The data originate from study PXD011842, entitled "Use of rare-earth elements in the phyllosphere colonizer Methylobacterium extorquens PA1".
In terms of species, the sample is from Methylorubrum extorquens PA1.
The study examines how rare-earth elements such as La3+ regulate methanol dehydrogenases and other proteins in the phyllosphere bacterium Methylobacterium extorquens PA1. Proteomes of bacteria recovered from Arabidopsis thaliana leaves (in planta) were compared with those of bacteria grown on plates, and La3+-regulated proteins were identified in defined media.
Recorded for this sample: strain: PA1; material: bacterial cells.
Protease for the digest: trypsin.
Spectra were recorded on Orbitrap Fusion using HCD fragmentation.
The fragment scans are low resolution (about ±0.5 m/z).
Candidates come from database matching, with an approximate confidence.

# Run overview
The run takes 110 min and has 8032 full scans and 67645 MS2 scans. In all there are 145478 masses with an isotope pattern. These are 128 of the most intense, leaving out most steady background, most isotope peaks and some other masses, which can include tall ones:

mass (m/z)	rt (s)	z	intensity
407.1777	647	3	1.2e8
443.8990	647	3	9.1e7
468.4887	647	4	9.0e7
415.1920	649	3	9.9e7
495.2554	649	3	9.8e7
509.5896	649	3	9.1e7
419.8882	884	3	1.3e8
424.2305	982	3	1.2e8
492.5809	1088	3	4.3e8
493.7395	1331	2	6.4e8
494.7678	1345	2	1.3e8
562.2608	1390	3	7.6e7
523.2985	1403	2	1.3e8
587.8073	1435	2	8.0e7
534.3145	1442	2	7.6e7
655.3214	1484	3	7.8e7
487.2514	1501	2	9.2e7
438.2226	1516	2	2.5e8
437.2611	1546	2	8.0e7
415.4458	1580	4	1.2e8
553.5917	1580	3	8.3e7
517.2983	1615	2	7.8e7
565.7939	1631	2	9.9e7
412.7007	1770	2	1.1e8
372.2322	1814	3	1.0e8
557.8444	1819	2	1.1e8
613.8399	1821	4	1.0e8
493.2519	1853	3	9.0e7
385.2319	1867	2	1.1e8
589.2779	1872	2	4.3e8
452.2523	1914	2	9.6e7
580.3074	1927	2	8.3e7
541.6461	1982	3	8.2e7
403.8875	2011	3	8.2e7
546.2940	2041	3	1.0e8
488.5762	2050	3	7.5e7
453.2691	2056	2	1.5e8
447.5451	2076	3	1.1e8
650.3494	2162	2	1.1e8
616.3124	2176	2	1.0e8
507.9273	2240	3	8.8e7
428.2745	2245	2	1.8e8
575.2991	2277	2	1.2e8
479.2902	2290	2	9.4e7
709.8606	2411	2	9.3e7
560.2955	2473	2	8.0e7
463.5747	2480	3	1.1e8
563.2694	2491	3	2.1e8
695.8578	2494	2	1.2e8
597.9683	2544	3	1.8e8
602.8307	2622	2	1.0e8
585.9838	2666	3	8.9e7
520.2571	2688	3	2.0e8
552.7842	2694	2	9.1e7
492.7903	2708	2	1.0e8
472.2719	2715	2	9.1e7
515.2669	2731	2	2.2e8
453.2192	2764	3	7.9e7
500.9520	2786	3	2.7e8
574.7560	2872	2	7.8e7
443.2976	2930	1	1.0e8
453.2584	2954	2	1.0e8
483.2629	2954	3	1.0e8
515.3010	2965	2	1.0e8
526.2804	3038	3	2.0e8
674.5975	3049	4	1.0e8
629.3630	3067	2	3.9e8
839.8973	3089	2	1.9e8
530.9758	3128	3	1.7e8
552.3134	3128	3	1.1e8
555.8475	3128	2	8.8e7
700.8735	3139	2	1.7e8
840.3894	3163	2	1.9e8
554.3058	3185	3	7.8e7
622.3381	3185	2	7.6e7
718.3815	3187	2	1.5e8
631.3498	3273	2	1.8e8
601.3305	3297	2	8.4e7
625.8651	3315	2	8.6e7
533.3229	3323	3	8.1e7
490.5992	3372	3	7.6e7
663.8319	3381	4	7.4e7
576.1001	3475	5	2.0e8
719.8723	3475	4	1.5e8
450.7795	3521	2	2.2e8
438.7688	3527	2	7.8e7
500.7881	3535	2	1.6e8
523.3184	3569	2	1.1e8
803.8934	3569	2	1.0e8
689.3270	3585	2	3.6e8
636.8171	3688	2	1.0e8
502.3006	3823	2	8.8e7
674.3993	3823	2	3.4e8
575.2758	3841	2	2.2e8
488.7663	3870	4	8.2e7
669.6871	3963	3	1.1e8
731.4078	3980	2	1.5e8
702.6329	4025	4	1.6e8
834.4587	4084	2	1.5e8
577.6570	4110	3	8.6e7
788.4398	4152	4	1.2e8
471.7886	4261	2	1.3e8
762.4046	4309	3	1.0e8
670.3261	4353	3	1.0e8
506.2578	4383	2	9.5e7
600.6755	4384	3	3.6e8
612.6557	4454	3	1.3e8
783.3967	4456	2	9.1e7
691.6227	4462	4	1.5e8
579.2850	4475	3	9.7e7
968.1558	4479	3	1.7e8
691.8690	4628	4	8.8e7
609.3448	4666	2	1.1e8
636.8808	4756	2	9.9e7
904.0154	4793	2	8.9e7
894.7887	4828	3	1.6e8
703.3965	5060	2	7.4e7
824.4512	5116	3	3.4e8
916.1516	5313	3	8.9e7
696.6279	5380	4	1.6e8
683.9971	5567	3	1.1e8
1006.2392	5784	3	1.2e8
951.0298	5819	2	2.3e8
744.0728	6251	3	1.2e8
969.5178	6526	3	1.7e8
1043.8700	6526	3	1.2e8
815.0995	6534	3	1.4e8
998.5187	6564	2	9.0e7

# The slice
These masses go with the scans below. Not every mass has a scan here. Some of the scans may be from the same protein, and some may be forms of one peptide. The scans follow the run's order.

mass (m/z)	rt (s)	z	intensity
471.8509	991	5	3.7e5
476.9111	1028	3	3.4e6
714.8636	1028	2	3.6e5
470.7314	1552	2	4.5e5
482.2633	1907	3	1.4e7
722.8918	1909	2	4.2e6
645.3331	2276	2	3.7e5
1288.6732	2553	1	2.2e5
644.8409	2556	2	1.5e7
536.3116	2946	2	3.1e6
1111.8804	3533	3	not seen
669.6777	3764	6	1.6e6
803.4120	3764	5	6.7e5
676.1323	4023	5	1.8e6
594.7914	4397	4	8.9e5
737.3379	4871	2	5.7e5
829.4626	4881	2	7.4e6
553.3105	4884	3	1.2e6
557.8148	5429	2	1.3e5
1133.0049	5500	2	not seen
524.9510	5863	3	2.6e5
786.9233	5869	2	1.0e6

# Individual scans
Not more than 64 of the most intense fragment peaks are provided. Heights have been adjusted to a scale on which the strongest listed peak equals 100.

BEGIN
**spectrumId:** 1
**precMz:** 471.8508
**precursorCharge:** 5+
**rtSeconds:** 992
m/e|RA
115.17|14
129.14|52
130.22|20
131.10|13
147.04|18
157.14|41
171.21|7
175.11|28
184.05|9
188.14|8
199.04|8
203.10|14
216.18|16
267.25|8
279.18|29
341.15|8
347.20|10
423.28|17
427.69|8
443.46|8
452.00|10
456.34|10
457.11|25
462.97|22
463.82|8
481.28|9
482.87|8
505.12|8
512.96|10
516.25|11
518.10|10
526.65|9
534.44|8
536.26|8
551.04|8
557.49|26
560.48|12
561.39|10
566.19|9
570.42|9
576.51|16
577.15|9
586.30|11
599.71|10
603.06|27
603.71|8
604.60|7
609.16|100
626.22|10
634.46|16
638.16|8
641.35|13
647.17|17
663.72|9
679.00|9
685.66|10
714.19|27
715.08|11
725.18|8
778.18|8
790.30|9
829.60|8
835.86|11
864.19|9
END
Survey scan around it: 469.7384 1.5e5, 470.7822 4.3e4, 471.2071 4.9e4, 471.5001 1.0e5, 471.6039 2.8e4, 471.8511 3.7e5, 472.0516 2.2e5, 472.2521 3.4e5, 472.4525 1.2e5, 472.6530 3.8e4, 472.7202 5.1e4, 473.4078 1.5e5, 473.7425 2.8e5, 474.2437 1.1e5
Leading candidate: SDTNNPGDKTQTRAPSKPLTVK (0.99)
From: Translation initiation factor IF-2 (infB, A0A2N9AQR3, Methylorubrum extorquens)
Peaks accounted for:
| m/z | ion |
|---|---|
| 609.16 | y17+++ |
| 129.14 | y1-H2O+ |
| 175.11 | a2+ |
| 714.19 | y13++ |
| 557.49 | y5+ or y15+++ |
| 147.04 | y1+ |
| 203.10 | b2+ |
| 835.86 | y15++ or b16++ |
| 599.71 | y11++ |
| 685.66 | y6+ |
| 347.20 | y3+ |
| 663.72 | y12++ |
| 864.19 | y16++ |
| 443.46 | y4-NH3+ |
| 778.18 | y14++ |

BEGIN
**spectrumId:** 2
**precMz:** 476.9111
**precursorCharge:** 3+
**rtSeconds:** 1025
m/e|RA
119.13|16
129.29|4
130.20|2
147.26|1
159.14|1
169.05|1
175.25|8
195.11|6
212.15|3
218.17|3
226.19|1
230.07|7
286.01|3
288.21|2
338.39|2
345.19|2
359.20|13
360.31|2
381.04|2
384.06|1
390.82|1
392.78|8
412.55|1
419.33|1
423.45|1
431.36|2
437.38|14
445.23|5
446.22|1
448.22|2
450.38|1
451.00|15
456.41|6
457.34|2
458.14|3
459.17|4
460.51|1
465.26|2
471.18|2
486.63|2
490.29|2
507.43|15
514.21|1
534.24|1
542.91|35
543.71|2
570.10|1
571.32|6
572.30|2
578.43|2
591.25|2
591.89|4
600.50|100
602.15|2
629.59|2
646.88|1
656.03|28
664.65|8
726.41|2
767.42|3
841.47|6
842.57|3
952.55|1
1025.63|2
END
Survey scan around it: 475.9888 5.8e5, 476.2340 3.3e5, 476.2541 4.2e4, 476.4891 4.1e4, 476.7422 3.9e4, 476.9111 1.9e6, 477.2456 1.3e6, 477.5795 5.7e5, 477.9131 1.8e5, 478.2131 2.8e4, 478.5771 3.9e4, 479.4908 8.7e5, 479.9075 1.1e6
Leading candidate: TQDATQGRPDIAR (0.99)
From: Guanylate kinase (gmk, A0A1S1P5K1, Methylorubrum extorquens)
Peaks accounted for:
| m/z | ion |
|---|---|
| 600.50 | y11++ |
| 542.91 | y10++ |
| 507.43 | y9++ |
| 437.38 | y12-H2O+++ |
| 359.20 | y3+ |
| 392.78 | y7++ |
| 175.25 | y1+ |
| 664.65 | y12++ |
| 230.07 | b2+ |
| 571.32 | y5+ |
| 767.42 | y7-NH3+ |
| 212.15 | b2-H2O+ |
| 591.25 | y11-H2O++ |
| 360.31 | y3+ 13C |
| 572.30 | y5+ 13C |

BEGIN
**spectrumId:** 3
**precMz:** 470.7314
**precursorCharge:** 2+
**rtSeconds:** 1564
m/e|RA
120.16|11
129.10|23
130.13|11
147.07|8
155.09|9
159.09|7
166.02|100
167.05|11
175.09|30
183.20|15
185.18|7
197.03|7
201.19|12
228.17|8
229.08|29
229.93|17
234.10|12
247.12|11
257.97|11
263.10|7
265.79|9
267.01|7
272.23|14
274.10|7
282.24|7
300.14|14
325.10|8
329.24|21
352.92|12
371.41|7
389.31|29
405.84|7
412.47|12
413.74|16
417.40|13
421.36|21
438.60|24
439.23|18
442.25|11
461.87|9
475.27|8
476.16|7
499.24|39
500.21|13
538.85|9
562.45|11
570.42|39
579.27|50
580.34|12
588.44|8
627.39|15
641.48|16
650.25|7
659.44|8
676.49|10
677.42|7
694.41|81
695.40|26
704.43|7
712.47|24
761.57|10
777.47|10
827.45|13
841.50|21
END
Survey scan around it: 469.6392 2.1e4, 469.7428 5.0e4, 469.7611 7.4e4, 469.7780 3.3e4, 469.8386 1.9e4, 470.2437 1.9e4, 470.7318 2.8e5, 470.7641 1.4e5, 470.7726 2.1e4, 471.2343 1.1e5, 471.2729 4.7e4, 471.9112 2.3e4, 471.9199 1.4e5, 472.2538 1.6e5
Leading candidate: VM[+15.9949]DGTFVR (0.99)
From: Glyceraldehyde-3-phosphate dehydrogenase (gapA, A0A1P8QU99, Methylorubrum extorquens)
Peaks accounted for:
| m/z | ion |
|---|---|
| 694.41 | y6+ |
| 579.27 | y5+ |
| 175.09 | y1+ |
| 229.08 | b2-H2O+ |
| 695.40 | y6+ 13C |
| 841.50 | y7+ |
| 421.36 | y3+ |
| 580.34 | y5+ 13C |
| 247.12 | b2+ |
| 120.16 | Imm-F |
| 461.87 | precursor-H2O++ |
| 274.10 | y2+ |

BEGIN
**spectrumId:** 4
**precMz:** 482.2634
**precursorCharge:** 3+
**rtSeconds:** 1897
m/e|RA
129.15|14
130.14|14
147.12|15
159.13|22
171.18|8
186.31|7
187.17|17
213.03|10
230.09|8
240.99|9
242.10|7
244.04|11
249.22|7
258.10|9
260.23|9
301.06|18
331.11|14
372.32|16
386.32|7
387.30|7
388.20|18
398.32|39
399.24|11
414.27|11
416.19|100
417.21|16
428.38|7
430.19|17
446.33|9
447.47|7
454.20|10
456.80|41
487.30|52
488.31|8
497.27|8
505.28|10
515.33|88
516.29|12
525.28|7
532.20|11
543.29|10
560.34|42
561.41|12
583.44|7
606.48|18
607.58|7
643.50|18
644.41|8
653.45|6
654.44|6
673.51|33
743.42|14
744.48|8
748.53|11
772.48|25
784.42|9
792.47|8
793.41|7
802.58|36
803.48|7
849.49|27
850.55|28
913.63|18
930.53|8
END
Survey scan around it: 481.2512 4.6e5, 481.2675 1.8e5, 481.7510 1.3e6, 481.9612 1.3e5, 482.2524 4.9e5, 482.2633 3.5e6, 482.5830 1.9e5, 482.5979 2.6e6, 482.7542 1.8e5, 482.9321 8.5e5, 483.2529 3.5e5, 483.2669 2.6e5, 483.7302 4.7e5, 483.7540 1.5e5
Leading candidate: RATSVQEINDAIK (0.99)
From: Glyceraldehyde-3-phosphate dehydrogenase (gapA, A0A1P8QU99, Methylorubrum extorquens)
Peaks accounted for:
| m/z | ion |
|---|---|
| 416.19 | b4+ |
| 515.33 | b5+ or y9++ |
| 487.30 | a5+ |
| 560.34 | y5+ |
| 456.80 | y8-H2O++ |
| 398.32 | b4-H2O+ |
| 802.58 | y7+ |
| 673.51 | y6+ |
| 772.48 | b7+ |
| 643.50 | b6+ |
| 417.21 | b4+ 13C |
| 147.12 | y1+ |
| 331.11 | y3+ |
| 129.15 | a1+ or y1-H2O+ |
| 561.41 | y5+ 13C |
| 543.29 | y5-NH3+ |
| 258.10 | b5++ |
| 446.33 | y4+ |
| 260.23 | y2+ |
| 644.41 | b6+ 13C |
| 497.27 | b5-H2O+ |
| 930.53 | y8+ |
| 803.48 | y7+ 13C |
| 428.38 | y4-H2O+ |

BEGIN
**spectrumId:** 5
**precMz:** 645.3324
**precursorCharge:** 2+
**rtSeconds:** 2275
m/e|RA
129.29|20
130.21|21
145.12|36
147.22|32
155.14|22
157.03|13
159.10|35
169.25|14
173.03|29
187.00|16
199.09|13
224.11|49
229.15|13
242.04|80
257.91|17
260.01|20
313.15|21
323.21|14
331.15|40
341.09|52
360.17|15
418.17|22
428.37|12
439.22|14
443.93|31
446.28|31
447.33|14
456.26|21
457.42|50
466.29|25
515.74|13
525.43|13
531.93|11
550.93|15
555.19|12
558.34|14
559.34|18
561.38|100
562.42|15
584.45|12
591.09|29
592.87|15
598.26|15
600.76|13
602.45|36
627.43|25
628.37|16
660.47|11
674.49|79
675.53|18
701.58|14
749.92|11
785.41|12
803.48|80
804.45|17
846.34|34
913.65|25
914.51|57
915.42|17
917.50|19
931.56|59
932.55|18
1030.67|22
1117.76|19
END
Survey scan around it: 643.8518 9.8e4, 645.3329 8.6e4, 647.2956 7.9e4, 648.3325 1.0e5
Leading candidate: ATSVQEIN[+0.9840]DAIK (0.98)
From: Glyceraldehyde-3-phosphate dehydrogenase (gapA, A0A1P8QU99, Methylorubrum extorquens)
Peaks accounted for:
| m/z | ion |
|---|---|
| 561.38 | y5+ |
| 803.48 | y7+ |
| 674.49 | y6+ |
| 931.56 | y8+ |
| 145.12 | a2+ |
| 147.22 | y1+ |
| 446.28 | y4+ |
| 173.03 | b2+ |
| 466.29 | y8++ |
| 1030.67 | y9+ |
| 155.14 | b2-H2O+ |
| 130.21 | y1-NH3+ |
| 1117.76 | y10+ |
| 675.53 | y6+ 13C |
| 559.34 | y10++ |
| 932.55 | y8+ 13C |
| 804.45 | y7+ 13C |
| 562.42 | y5+ 13C |
| 428.37 | y4-H2O+ |

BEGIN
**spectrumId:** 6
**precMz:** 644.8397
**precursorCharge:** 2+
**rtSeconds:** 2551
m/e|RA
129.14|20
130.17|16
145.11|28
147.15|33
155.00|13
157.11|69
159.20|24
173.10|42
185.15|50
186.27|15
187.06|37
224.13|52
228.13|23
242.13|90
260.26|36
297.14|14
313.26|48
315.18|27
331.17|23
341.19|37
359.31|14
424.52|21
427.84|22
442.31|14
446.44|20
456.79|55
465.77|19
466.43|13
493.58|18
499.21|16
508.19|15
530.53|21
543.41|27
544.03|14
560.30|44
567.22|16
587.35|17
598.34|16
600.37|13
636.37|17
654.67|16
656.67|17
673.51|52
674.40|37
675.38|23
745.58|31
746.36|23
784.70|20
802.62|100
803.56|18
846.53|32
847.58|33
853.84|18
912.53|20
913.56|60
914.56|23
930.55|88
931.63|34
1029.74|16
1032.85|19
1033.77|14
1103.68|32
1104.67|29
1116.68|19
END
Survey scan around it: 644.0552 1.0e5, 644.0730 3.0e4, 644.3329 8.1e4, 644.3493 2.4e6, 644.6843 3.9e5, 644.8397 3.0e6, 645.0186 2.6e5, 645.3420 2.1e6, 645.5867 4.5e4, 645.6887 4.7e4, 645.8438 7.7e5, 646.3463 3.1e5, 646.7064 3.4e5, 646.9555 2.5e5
Against scan 5, this peptide measures about 0.99 Da lighter. The peaks in common include scan 5's b2+, y1+ and y4+.
Leading candidate: ATSVQEINDAIK (0.99)
From: Glyceraldehyde-3-phosphate dehydrogenase (gapA, A0A1P8QU99, Methylorubrum extorquens)
Peaks accounted for:
| m/z | ion |
|---|---|
| 802.62 | y7+ |
| 242.13 | b3-H2O+ or y2-H2O+ |
| 930.55 | y8+ |
| 673.51 | y6+ |
| 313.26 | y3-H2O+ |
| 560.30 | y5+ |
| 173.10 | b2+ |
| 341.19 | b4-H2O+ |
| 260.26 | y2+ or b3+ |
| 931.63 | y8+ 13C |
| 147.15 | y1+ |
| 145.11 | a2+ |
| 543.41 | y5-NH3+ |
| 331.17 | y3+ or a4+ |
| 129.14 | y1-H2O+ |
| 912.53 | y8-H2O+ |
| 446.44 | y4+ |
| 1116.68 | y10+ |
| 465.77 | y8++ |
| 803.56 | y7+ 13C |
| 1029.74 | y9+ |
| 598.34 | b6-H2O+ |
| 359.31 | b4+ |
| 155.00 | b2-H2O+ |

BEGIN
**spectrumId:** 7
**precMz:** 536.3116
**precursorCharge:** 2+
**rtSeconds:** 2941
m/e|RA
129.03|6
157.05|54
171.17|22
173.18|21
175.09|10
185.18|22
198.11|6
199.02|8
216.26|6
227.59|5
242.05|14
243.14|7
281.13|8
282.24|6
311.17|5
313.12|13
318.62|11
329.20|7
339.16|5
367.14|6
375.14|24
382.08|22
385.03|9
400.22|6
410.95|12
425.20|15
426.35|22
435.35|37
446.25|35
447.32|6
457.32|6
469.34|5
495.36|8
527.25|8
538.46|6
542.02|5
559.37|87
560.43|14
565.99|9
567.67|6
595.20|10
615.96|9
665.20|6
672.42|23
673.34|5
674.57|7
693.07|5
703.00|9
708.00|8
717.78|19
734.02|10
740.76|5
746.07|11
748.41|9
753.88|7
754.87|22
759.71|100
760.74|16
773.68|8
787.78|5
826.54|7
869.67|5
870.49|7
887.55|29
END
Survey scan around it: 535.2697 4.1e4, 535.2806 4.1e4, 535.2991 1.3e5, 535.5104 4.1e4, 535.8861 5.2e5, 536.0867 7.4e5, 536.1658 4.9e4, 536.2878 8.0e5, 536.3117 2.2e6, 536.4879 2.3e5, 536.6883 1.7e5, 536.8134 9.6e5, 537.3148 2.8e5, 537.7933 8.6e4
Leading candidate: ALQSILAAER (0.99)
From: Guanylate kinase (gmk, A0A1S1P5K1, Methylorubrum extorquens)
Peaks accounted for:
| m/z | ion |
|---|---|
| 759.71 | y7+ |
| 559.37 | y5+ |
| 157.05 | a2+ or y1-H2O+ |
| 435.35 | y8-H2O++ |
| 446.25 | y4+ |
| 887.55 | y8+ |
| 375.14 | y3+ |
| 672.42 | y6+ |
| 185.18 | b2+ |
| 760.74 | y7+ 13C |
| 560.43 | y5+ 13C |
| 313.12 | b3+ |
| 175.09 | y1+ |
| 527.25 | precursor-H2O++ |
| 495.36 | b5-H2O+ |
| 870.49 | y8-NH3+ |
| 400.22 | b4+ |
| 447.32 | y4+ 13C |
| 673.34 | y6+ 13C |

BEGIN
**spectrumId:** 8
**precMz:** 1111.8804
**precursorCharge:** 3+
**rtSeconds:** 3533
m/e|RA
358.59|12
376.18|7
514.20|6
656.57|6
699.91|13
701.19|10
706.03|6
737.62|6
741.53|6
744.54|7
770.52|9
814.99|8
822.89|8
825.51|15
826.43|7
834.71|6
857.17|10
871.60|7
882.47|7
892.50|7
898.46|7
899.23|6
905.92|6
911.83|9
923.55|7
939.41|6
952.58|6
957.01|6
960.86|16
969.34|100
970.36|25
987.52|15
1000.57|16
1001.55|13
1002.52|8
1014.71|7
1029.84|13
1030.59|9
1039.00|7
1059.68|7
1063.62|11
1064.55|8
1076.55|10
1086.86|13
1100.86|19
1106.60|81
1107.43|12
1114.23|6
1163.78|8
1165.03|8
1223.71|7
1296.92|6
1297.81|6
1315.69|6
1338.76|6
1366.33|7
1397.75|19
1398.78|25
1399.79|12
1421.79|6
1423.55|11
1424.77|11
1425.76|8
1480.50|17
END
Leading candidate: GVLGVTDRPNVSIDFNHDPHSSTFHLDQTK (0.90)
From: Glyceraldehyde-3-phosphate dehydrogenase (gapA, A0A1P8QU99, Methylorubrum extorquens)
Peaks accounted for:
| m/z | ion |
|---|---|
| 969.34 | b18++ |
| 1397.75 | y12+ |
| 825.51 | y14++ |
| 1029.84 | b28+++ |
| 1063.62 | b29+++ |
| 1423.55 | b14+ |
| 1076.55 | y9+ |
| 911.83 | b17++ |
| 770.52 | a8+ |
| 882.47 | y15++ |
| 1223.71 | b23++ |
| 376.18 | y3+ |
| 741.53 | y6+ |

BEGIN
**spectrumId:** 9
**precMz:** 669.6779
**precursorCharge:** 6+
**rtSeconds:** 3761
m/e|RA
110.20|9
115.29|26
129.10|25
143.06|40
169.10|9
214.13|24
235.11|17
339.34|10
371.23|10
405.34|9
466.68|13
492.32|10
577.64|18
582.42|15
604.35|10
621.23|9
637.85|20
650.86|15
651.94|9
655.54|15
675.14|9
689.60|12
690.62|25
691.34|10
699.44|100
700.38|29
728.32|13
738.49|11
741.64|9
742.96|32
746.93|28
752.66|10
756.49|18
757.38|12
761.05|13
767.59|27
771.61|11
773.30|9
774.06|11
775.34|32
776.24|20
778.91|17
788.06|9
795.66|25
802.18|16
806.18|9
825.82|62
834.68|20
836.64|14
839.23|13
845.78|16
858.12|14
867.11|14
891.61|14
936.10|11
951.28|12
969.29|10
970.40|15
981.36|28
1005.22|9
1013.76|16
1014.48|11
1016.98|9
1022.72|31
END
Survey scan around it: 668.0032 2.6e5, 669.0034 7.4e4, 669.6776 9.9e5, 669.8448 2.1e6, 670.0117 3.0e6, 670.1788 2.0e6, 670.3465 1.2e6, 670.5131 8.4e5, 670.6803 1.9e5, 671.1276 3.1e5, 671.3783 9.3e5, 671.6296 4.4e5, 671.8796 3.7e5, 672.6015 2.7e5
Leading candidate: AAAAGPLKGVLGVTDRPNVSIDFNHDPHSSTFHLDQTK (0.90)
From: Glyceraldehyde-3-phosphate dehydrogenase (gapA, A0A1P8QU99, Methylorubrum extorquens)
Peaks accounted for:
| m/z | ion |
|---|---|
| 699.44 | y12++ |
| 825.82 | y14++ |
| 143.06 | b2+ |
| 742.96 | y19+++ |
| 129.10 | y1-H2O+ |
| 214.13 | b3+ |
| 970.40 | y25+++ |
| 582.42 | y10++ |
| 836.64 | b10+ |
| 604.35 | y5+ |
| 110.20 | Imm-H |
| 788.06 | b17++ |

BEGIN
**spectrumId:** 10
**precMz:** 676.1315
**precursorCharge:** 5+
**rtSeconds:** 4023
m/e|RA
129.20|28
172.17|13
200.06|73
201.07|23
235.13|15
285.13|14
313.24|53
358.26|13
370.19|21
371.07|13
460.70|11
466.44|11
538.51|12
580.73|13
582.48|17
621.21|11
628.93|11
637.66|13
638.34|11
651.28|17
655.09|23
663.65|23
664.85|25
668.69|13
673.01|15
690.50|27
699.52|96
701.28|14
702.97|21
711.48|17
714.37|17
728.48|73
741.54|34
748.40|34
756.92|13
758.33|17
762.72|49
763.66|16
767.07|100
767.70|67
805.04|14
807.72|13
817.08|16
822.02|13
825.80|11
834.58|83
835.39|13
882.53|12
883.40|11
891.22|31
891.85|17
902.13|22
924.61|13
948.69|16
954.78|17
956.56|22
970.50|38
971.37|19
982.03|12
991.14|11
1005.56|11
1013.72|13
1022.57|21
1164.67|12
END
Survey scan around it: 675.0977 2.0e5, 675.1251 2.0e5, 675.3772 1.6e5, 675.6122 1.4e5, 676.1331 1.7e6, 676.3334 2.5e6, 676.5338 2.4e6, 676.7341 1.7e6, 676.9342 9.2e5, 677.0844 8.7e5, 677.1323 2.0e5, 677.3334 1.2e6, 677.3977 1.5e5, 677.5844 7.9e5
Leading candidate: [+43.0058]-GVLGVTDRPNVSIDFNHDPHSSTFHLDQTK (0.40)
From: Glyceraldehyde-3-phosphate dehydrogenase (gapA, A0A1P8QU99, Methylorubrum extorquens), if the peptide is right
Peaks accounted for:
| m/z | ion |
|---|---|
| 699.52 | y12++ |
| 200.06 | b2+ |
| 767.70 | b21+++ |
| 313.24 | b3+ |
| 970.50 | y25+++ |
| 741.54 | y6+ |
| 129.20 | y1-H2O+ |
| 370.19 | b4+ |
| 582.48 | y10++ |
| 285.13 | a3+ |
| 172.17 | a2+ |
| 807.72 | b15++ |
| 358.26 | y3-H2O+ |
| 756.92 | y13++ |
| 1013.72 | y17++ |
| 882.53 | y15++ |

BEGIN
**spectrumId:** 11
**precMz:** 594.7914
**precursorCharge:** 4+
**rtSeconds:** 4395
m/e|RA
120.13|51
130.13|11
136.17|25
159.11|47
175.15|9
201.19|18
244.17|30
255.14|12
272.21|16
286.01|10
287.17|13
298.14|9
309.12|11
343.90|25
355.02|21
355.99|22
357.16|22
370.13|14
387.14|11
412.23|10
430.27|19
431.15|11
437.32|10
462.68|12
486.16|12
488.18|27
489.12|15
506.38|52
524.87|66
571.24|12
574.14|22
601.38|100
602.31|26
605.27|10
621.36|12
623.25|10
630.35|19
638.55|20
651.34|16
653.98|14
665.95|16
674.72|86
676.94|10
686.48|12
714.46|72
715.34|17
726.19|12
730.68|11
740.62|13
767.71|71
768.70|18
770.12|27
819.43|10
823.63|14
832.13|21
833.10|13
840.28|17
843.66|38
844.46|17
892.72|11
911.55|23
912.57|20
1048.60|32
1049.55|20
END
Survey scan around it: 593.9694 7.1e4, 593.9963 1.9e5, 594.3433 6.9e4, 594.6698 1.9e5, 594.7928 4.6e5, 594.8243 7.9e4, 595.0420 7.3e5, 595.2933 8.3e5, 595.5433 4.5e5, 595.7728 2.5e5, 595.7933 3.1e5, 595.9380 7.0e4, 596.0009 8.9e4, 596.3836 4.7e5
Leading candidate: TRDDLLEWAEVHGNFYGTPR (0.99)
From: Guanylate kinase (gmk, A0A1S1P5K1, Methylorubrum extorquens)
Peaks accounted for:
| m/z | ion |
|---|---|
| 601.38 | b5+ |
| 674.72 | y12++ |
| 714.46 | b6+ |
| 767.71 | y13++ |
| 524.87 | y9++ |
| 120.13 | Imm-F |
| 159.11 | Imm-W |
| 843.66 | b7+ |
| 1048.60 | y9+ |
| 602.31 | b5+ 13C |
| 136.17 | Imm-Y |
| 911.55 | y8+ |
| 832.13 | y14++ |
| 1049.55 | y9+ 13C |
| 430.27 | y4+ |
| 715.34 | b6+ 13C |
| 844.46 | b7+ 13C |
| 272.21 | y2+ |
| 686.48 | a6+ |
| 892.72 | b15++ |
| 175.15 | y1+ |

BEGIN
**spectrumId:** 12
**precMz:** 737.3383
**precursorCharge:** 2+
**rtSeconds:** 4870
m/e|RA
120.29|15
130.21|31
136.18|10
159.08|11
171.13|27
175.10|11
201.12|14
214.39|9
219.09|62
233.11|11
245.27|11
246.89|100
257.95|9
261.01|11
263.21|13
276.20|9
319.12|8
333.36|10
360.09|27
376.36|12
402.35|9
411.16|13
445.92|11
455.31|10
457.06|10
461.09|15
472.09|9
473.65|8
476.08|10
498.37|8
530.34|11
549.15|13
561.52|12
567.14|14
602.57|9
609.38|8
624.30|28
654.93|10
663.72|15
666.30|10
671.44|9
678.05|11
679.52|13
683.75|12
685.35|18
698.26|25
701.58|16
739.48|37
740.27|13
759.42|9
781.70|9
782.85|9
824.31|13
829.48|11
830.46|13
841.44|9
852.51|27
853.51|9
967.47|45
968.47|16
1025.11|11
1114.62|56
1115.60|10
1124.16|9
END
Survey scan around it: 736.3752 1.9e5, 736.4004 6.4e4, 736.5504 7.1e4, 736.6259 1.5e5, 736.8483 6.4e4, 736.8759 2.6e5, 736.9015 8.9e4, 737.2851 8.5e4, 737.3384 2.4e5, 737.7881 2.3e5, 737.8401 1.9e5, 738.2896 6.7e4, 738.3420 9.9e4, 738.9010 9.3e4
Leading candidate: DMIFDIDYQGTR (0.99)
From: Guanylate kinase (gmk, A0A1S1P5K1, Methylorubrum extorquens)
Peaks accounted for:
| m/z | ion |
|---|---|
| 246.89 | b2+ |
| 219.09 | a2+ |
| 1114.62 | y9+ |
| 967.47 | y8+ |
| 739.48 | y6+ |
| 624.30 | y5+ |
| 852.51 | y7+ |
| 360.09 | b3+ |
| 968.47 | y8+ 13C |
| 461.09 | y4+ |
| 175.10 | y1+ |
| 136.18 | Imm-Y |
| 1115.60 | y9+ 13C |
| 333.36 | y3+ |
| 276.20 | y2+ |
| 853.51 | y7+ 13C |

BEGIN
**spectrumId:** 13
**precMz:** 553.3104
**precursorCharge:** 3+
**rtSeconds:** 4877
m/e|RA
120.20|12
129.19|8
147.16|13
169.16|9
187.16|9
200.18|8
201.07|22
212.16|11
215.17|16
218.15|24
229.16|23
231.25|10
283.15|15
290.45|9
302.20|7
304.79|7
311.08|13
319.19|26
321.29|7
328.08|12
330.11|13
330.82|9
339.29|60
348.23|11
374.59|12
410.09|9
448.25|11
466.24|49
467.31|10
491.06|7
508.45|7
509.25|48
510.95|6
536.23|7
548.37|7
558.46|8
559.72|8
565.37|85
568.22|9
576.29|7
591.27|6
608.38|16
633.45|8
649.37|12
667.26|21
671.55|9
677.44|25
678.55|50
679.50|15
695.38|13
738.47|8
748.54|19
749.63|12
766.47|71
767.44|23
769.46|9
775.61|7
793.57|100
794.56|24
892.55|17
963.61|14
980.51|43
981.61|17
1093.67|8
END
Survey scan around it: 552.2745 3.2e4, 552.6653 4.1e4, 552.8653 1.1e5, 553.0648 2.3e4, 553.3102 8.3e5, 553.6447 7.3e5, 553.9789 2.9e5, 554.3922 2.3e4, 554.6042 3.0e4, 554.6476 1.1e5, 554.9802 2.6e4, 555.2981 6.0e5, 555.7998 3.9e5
Leading candidate: VPTPNVSAVDLVFTAK (0.98)
From: Glyceraldehyde-3-phosphate dehydrogenase (gapA, A0A1P8QU99, Methylorubrum extorquens)
Peaks accounted for:
| m/z | ion |
|---|---|
| 793.57 | y7+ |
| 565.37 | y5+ |
| 766.47 | b8+ |
| 678.55 | y6+ |
| 466.24 | y4+ |
| 509.25 | b5+ |
| 980.51 | b10+ |
| 319.19 | y3+ |
| 677.44 | b7-H2O+ |
| 794.56 | y7+ 13C |
| 218.15 | y2+ |
| 767.44 | b8+ 13C |
| 892.55 | y8+ |
| 981.61 | b10+ 13C |
| 608.38 | b6+ |
| 679.50 | y6+ 13C |
| 963.61 | y9+ |
| 147.16 | y1+ |
| 695.38 | b7+ |
| 120.20 | Imm-F |
| 448.25 | y4-H2O+ |
| 467.31 | y4+ 13C |
| 169.16 | a2+ |
| 200.18 | y2-H2O+ |
| 129.19 | y1-H2O+ |
| 1093.67 | b11+ |
| 738.47 | a8+ |
| 491.06 | b10++ |
| 548.37 | y5-NH3+ |
| 302.20 | y3-NH3+ |
| 304.79 | b6++ |
| 775.61 | y7-H2O+ |
| 591.27 | b6-NH3+ |

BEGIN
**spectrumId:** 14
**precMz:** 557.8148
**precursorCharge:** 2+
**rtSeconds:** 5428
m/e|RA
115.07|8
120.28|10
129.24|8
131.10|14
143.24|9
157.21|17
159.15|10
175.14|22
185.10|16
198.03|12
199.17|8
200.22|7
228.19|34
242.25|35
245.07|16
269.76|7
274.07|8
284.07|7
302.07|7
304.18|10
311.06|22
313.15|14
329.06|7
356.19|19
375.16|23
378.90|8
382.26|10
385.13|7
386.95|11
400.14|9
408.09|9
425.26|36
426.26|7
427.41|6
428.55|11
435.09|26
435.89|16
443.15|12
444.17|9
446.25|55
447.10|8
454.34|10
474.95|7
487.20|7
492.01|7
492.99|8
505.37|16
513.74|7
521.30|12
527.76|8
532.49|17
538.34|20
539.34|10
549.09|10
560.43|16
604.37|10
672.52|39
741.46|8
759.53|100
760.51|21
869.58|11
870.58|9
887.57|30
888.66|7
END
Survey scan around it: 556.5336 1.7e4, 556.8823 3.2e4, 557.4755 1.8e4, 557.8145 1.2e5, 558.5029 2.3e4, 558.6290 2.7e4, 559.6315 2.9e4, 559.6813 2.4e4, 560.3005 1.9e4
Against scan 7, this peptide measures about 43.01 Da heavier. Recurring here: scan 7's y1+, y3+, y4+, y6+, y7+ and y8+. Shifted by that mass: that scan's b2+ to 228.19, b3+ to 356.19, b4+ to 443.15.
Leading candidate: [+43.0058]-ALQSILAAER (0.90)
From: Guanylate kinase (gmk, A0A1S1P5K1, Methylorubrum extorquens)
Peaks accounted for:
| m/z | ion |
|---|---|
| 759.53 | y7+ |
| 446.25 | y4+ |
| 672.52 | y6+ |
| 425.26 | b4-H2O+ |
| 228.19 | b2+ |
| 887.57 | y8+ |
| 375.16 | y3+ |
| 175.14 | y1+ |
| 760.51 | y7+ 13C |
| 538.34 | b5-H2O+ |
| 356.19 | b3+ |
| 157.21 | y1-H2O+ |
| 443.15 | b4+ |
| 549.09 | precursor-H2O++ |
| 304.18 | y2+ |
| 741.46 | y7-H2O+ |
| 115.07 | b1+ |
| 447.10 | y4+ 13C |
| 888.66 | y8+ 13C |
| 492.01 | y9-H2O++ |

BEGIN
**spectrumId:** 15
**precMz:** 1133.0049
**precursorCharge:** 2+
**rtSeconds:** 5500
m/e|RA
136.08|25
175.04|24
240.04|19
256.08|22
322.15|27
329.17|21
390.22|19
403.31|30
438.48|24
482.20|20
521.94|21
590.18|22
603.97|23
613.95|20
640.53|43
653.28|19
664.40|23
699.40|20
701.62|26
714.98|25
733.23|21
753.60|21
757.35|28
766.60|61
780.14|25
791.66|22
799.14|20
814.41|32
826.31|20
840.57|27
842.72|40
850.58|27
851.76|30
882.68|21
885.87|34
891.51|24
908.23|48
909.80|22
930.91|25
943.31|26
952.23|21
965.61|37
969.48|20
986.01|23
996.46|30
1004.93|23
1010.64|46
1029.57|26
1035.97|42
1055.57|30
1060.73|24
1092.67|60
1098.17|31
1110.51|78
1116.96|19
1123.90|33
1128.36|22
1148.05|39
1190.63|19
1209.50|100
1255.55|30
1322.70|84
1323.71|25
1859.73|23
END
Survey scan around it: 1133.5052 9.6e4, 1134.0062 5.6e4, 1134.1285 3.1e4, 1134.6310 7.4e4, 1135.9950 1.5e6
Leading candidate: WSEYDYVIVNDDLDESFR (0.99)
From: Guanylate kinase (gmk, A0A1S1P5K1, Methylorubrum extorquens)
Peaks accounted for:
| m/z | ion |
|---|---|
| 1209.50 | y10+ |
| 1322.70 | y11+ |
| 1110.51 | y9+ |
| 766.60 | y6+ |
| 1123.90 | precursor-H2O++ |
| 403.31 | b3+ |
| 996.46 | y8+ |
| 850.58 | y14++ |
| 322.15 | y2+ |
| 943.31 | b7+ |
| 1323.71 | y11+ 13C |
| 136.08 | Imm-Y |
| 175.04 | y1+ |
| 256.08 | b2-H2O+ |
| 826.31 | b6-H2O+ |
| 653.28 | y5+ |

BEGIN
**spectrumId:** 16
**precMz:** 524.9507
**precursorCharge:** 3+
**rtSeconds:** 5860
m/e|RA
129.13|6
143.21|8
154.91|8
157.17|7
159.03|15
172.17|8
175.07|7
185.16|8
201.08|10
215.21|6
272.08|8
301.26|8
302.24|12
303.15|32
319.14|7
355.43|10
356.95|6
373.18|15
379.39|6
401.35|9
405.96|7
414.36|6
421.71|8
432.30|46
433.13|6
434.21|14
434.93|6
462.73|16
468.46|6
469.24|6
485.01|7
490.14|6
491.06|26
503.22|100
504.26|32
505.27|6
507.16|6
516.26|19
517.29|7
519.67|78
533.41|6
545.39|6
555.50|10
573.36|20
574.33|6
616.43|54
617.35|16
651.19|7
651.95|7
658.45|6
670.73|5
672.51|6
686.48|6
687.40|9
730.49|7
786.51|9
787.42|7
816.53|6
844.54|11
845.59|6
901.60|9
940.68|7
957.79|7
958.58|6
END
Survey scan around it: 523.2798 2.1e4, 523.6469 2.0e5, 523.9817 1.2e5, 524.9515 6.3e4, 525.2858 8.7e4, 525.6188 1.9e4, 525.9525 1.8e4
Leading candidate: TGLPGFVDGLLAEAGR (0.99)
From: Guanylate kinase (gmk, A0A1S1P5K1, Methylorubrum extorquens)
Peaks accounted for:
| m/z | ion |
|---|---|
| 503.22 | y5+ |
| 616.43 | y6+ |
| 432.30 | y4+ |
| 303.15 | y3+ |
| 504.26 | y5+ 13C |
| 573.36 | b6+ |
| 617.35 | y6+ 13C |
| 159.03 | b2+ |
| 844.54 | b9+ |
| 786.51 | y8+ |
| 901.60 | y9+ |
| 272.08 | b3+ |
| 157.17 | y1-H2O+ |
| 175.07 | y1+ |
| 672.51 | b7+ |
| 845.59 | b9+ 13C |
| 215.21 | y2-NH3+ |
| 433.13 | y4+ 13C |

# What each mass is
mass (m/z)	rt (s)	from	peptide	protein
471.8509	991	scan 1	SDTNNPGDKTQTRAPSKPLTVK	infB
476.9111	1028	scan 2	TQDATQGRPDIAR	gmk
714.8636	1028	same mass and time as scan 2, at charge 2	TQDATQGRPDIAR	gmk
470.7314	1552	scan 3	VM[+15.9949]DGTFVR	gapA
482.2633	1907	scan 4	RATSVQEINDAIK	gapA
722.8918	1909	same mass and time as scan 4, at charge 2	RATSVQEINDAIK	gapA
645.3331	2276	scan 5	ATSVQEIN[+0.9840]DAIK	gapA
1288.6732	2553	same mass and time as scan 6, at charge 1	ATSVQEINDAIK	gapA
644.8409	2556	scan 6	ATSVQEINDAIK	gapA
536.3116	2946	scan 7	ALQSILAAER	gmk
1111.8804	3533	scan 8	GVLGVTDRPNVSIDFNHDPHSSTFHLDQTK	gapA
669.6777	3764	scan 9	AAAAGPLKGVLGVTDRPNVSIDFNHDPHSSTFHLDQTK	gapA
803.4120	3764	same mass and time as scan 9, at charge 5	AAAAGPLKGVLGVTDRPNVSIDFNHDPHSSTFHLDQTK	gapA
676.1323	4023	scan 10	[+43.0058]-GVLGVTDRPNVSIDFNHDPHSSTFHLDQTK (only a guess)	gapA, if the peptide is right
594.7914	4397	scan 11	TRDDLLEWAEVHGNFYGTPR	gmk
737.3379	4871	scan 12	DMIFDIDYQGTR	gmk
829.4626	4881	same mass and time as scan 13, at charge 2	VPTPNVSAVDLVFTAK	gapA
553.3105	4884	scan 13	VPTPNVSAVDLVFTAK	gapA
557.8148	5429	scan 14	[+43.0058]-ALQSILAAER	gmk
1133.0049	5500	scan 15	WSEYDYVIVNDDLDESFR	gmk
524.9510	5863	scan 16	TGLPGFVDGLLAEAGR	gmk
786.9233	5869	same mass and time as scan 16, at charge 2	TGLPGFVDGLLAEAGR	gmk

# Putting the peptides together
- Scans 2, 7, 11, 12, 14, 15 and 16: 6 peptides of Guanylate kinase (gmk, A0A1S1P5K1, Methylorubrum extorquens). These scans cover residues 2-14, 78-97, 109-120, 172-199 and 206-221 of its 223 residues.
- Scans 3, 4, 5, 6, 8, 9 and 13: 6 peptides of Glyceraldehyde-3-phosphate dehydrogenase (gapA, A0A1P8QU99, Methylorubrum extorquens). These scans cover residues 235-309 of its 335 residues. Scan 10 may belong here too.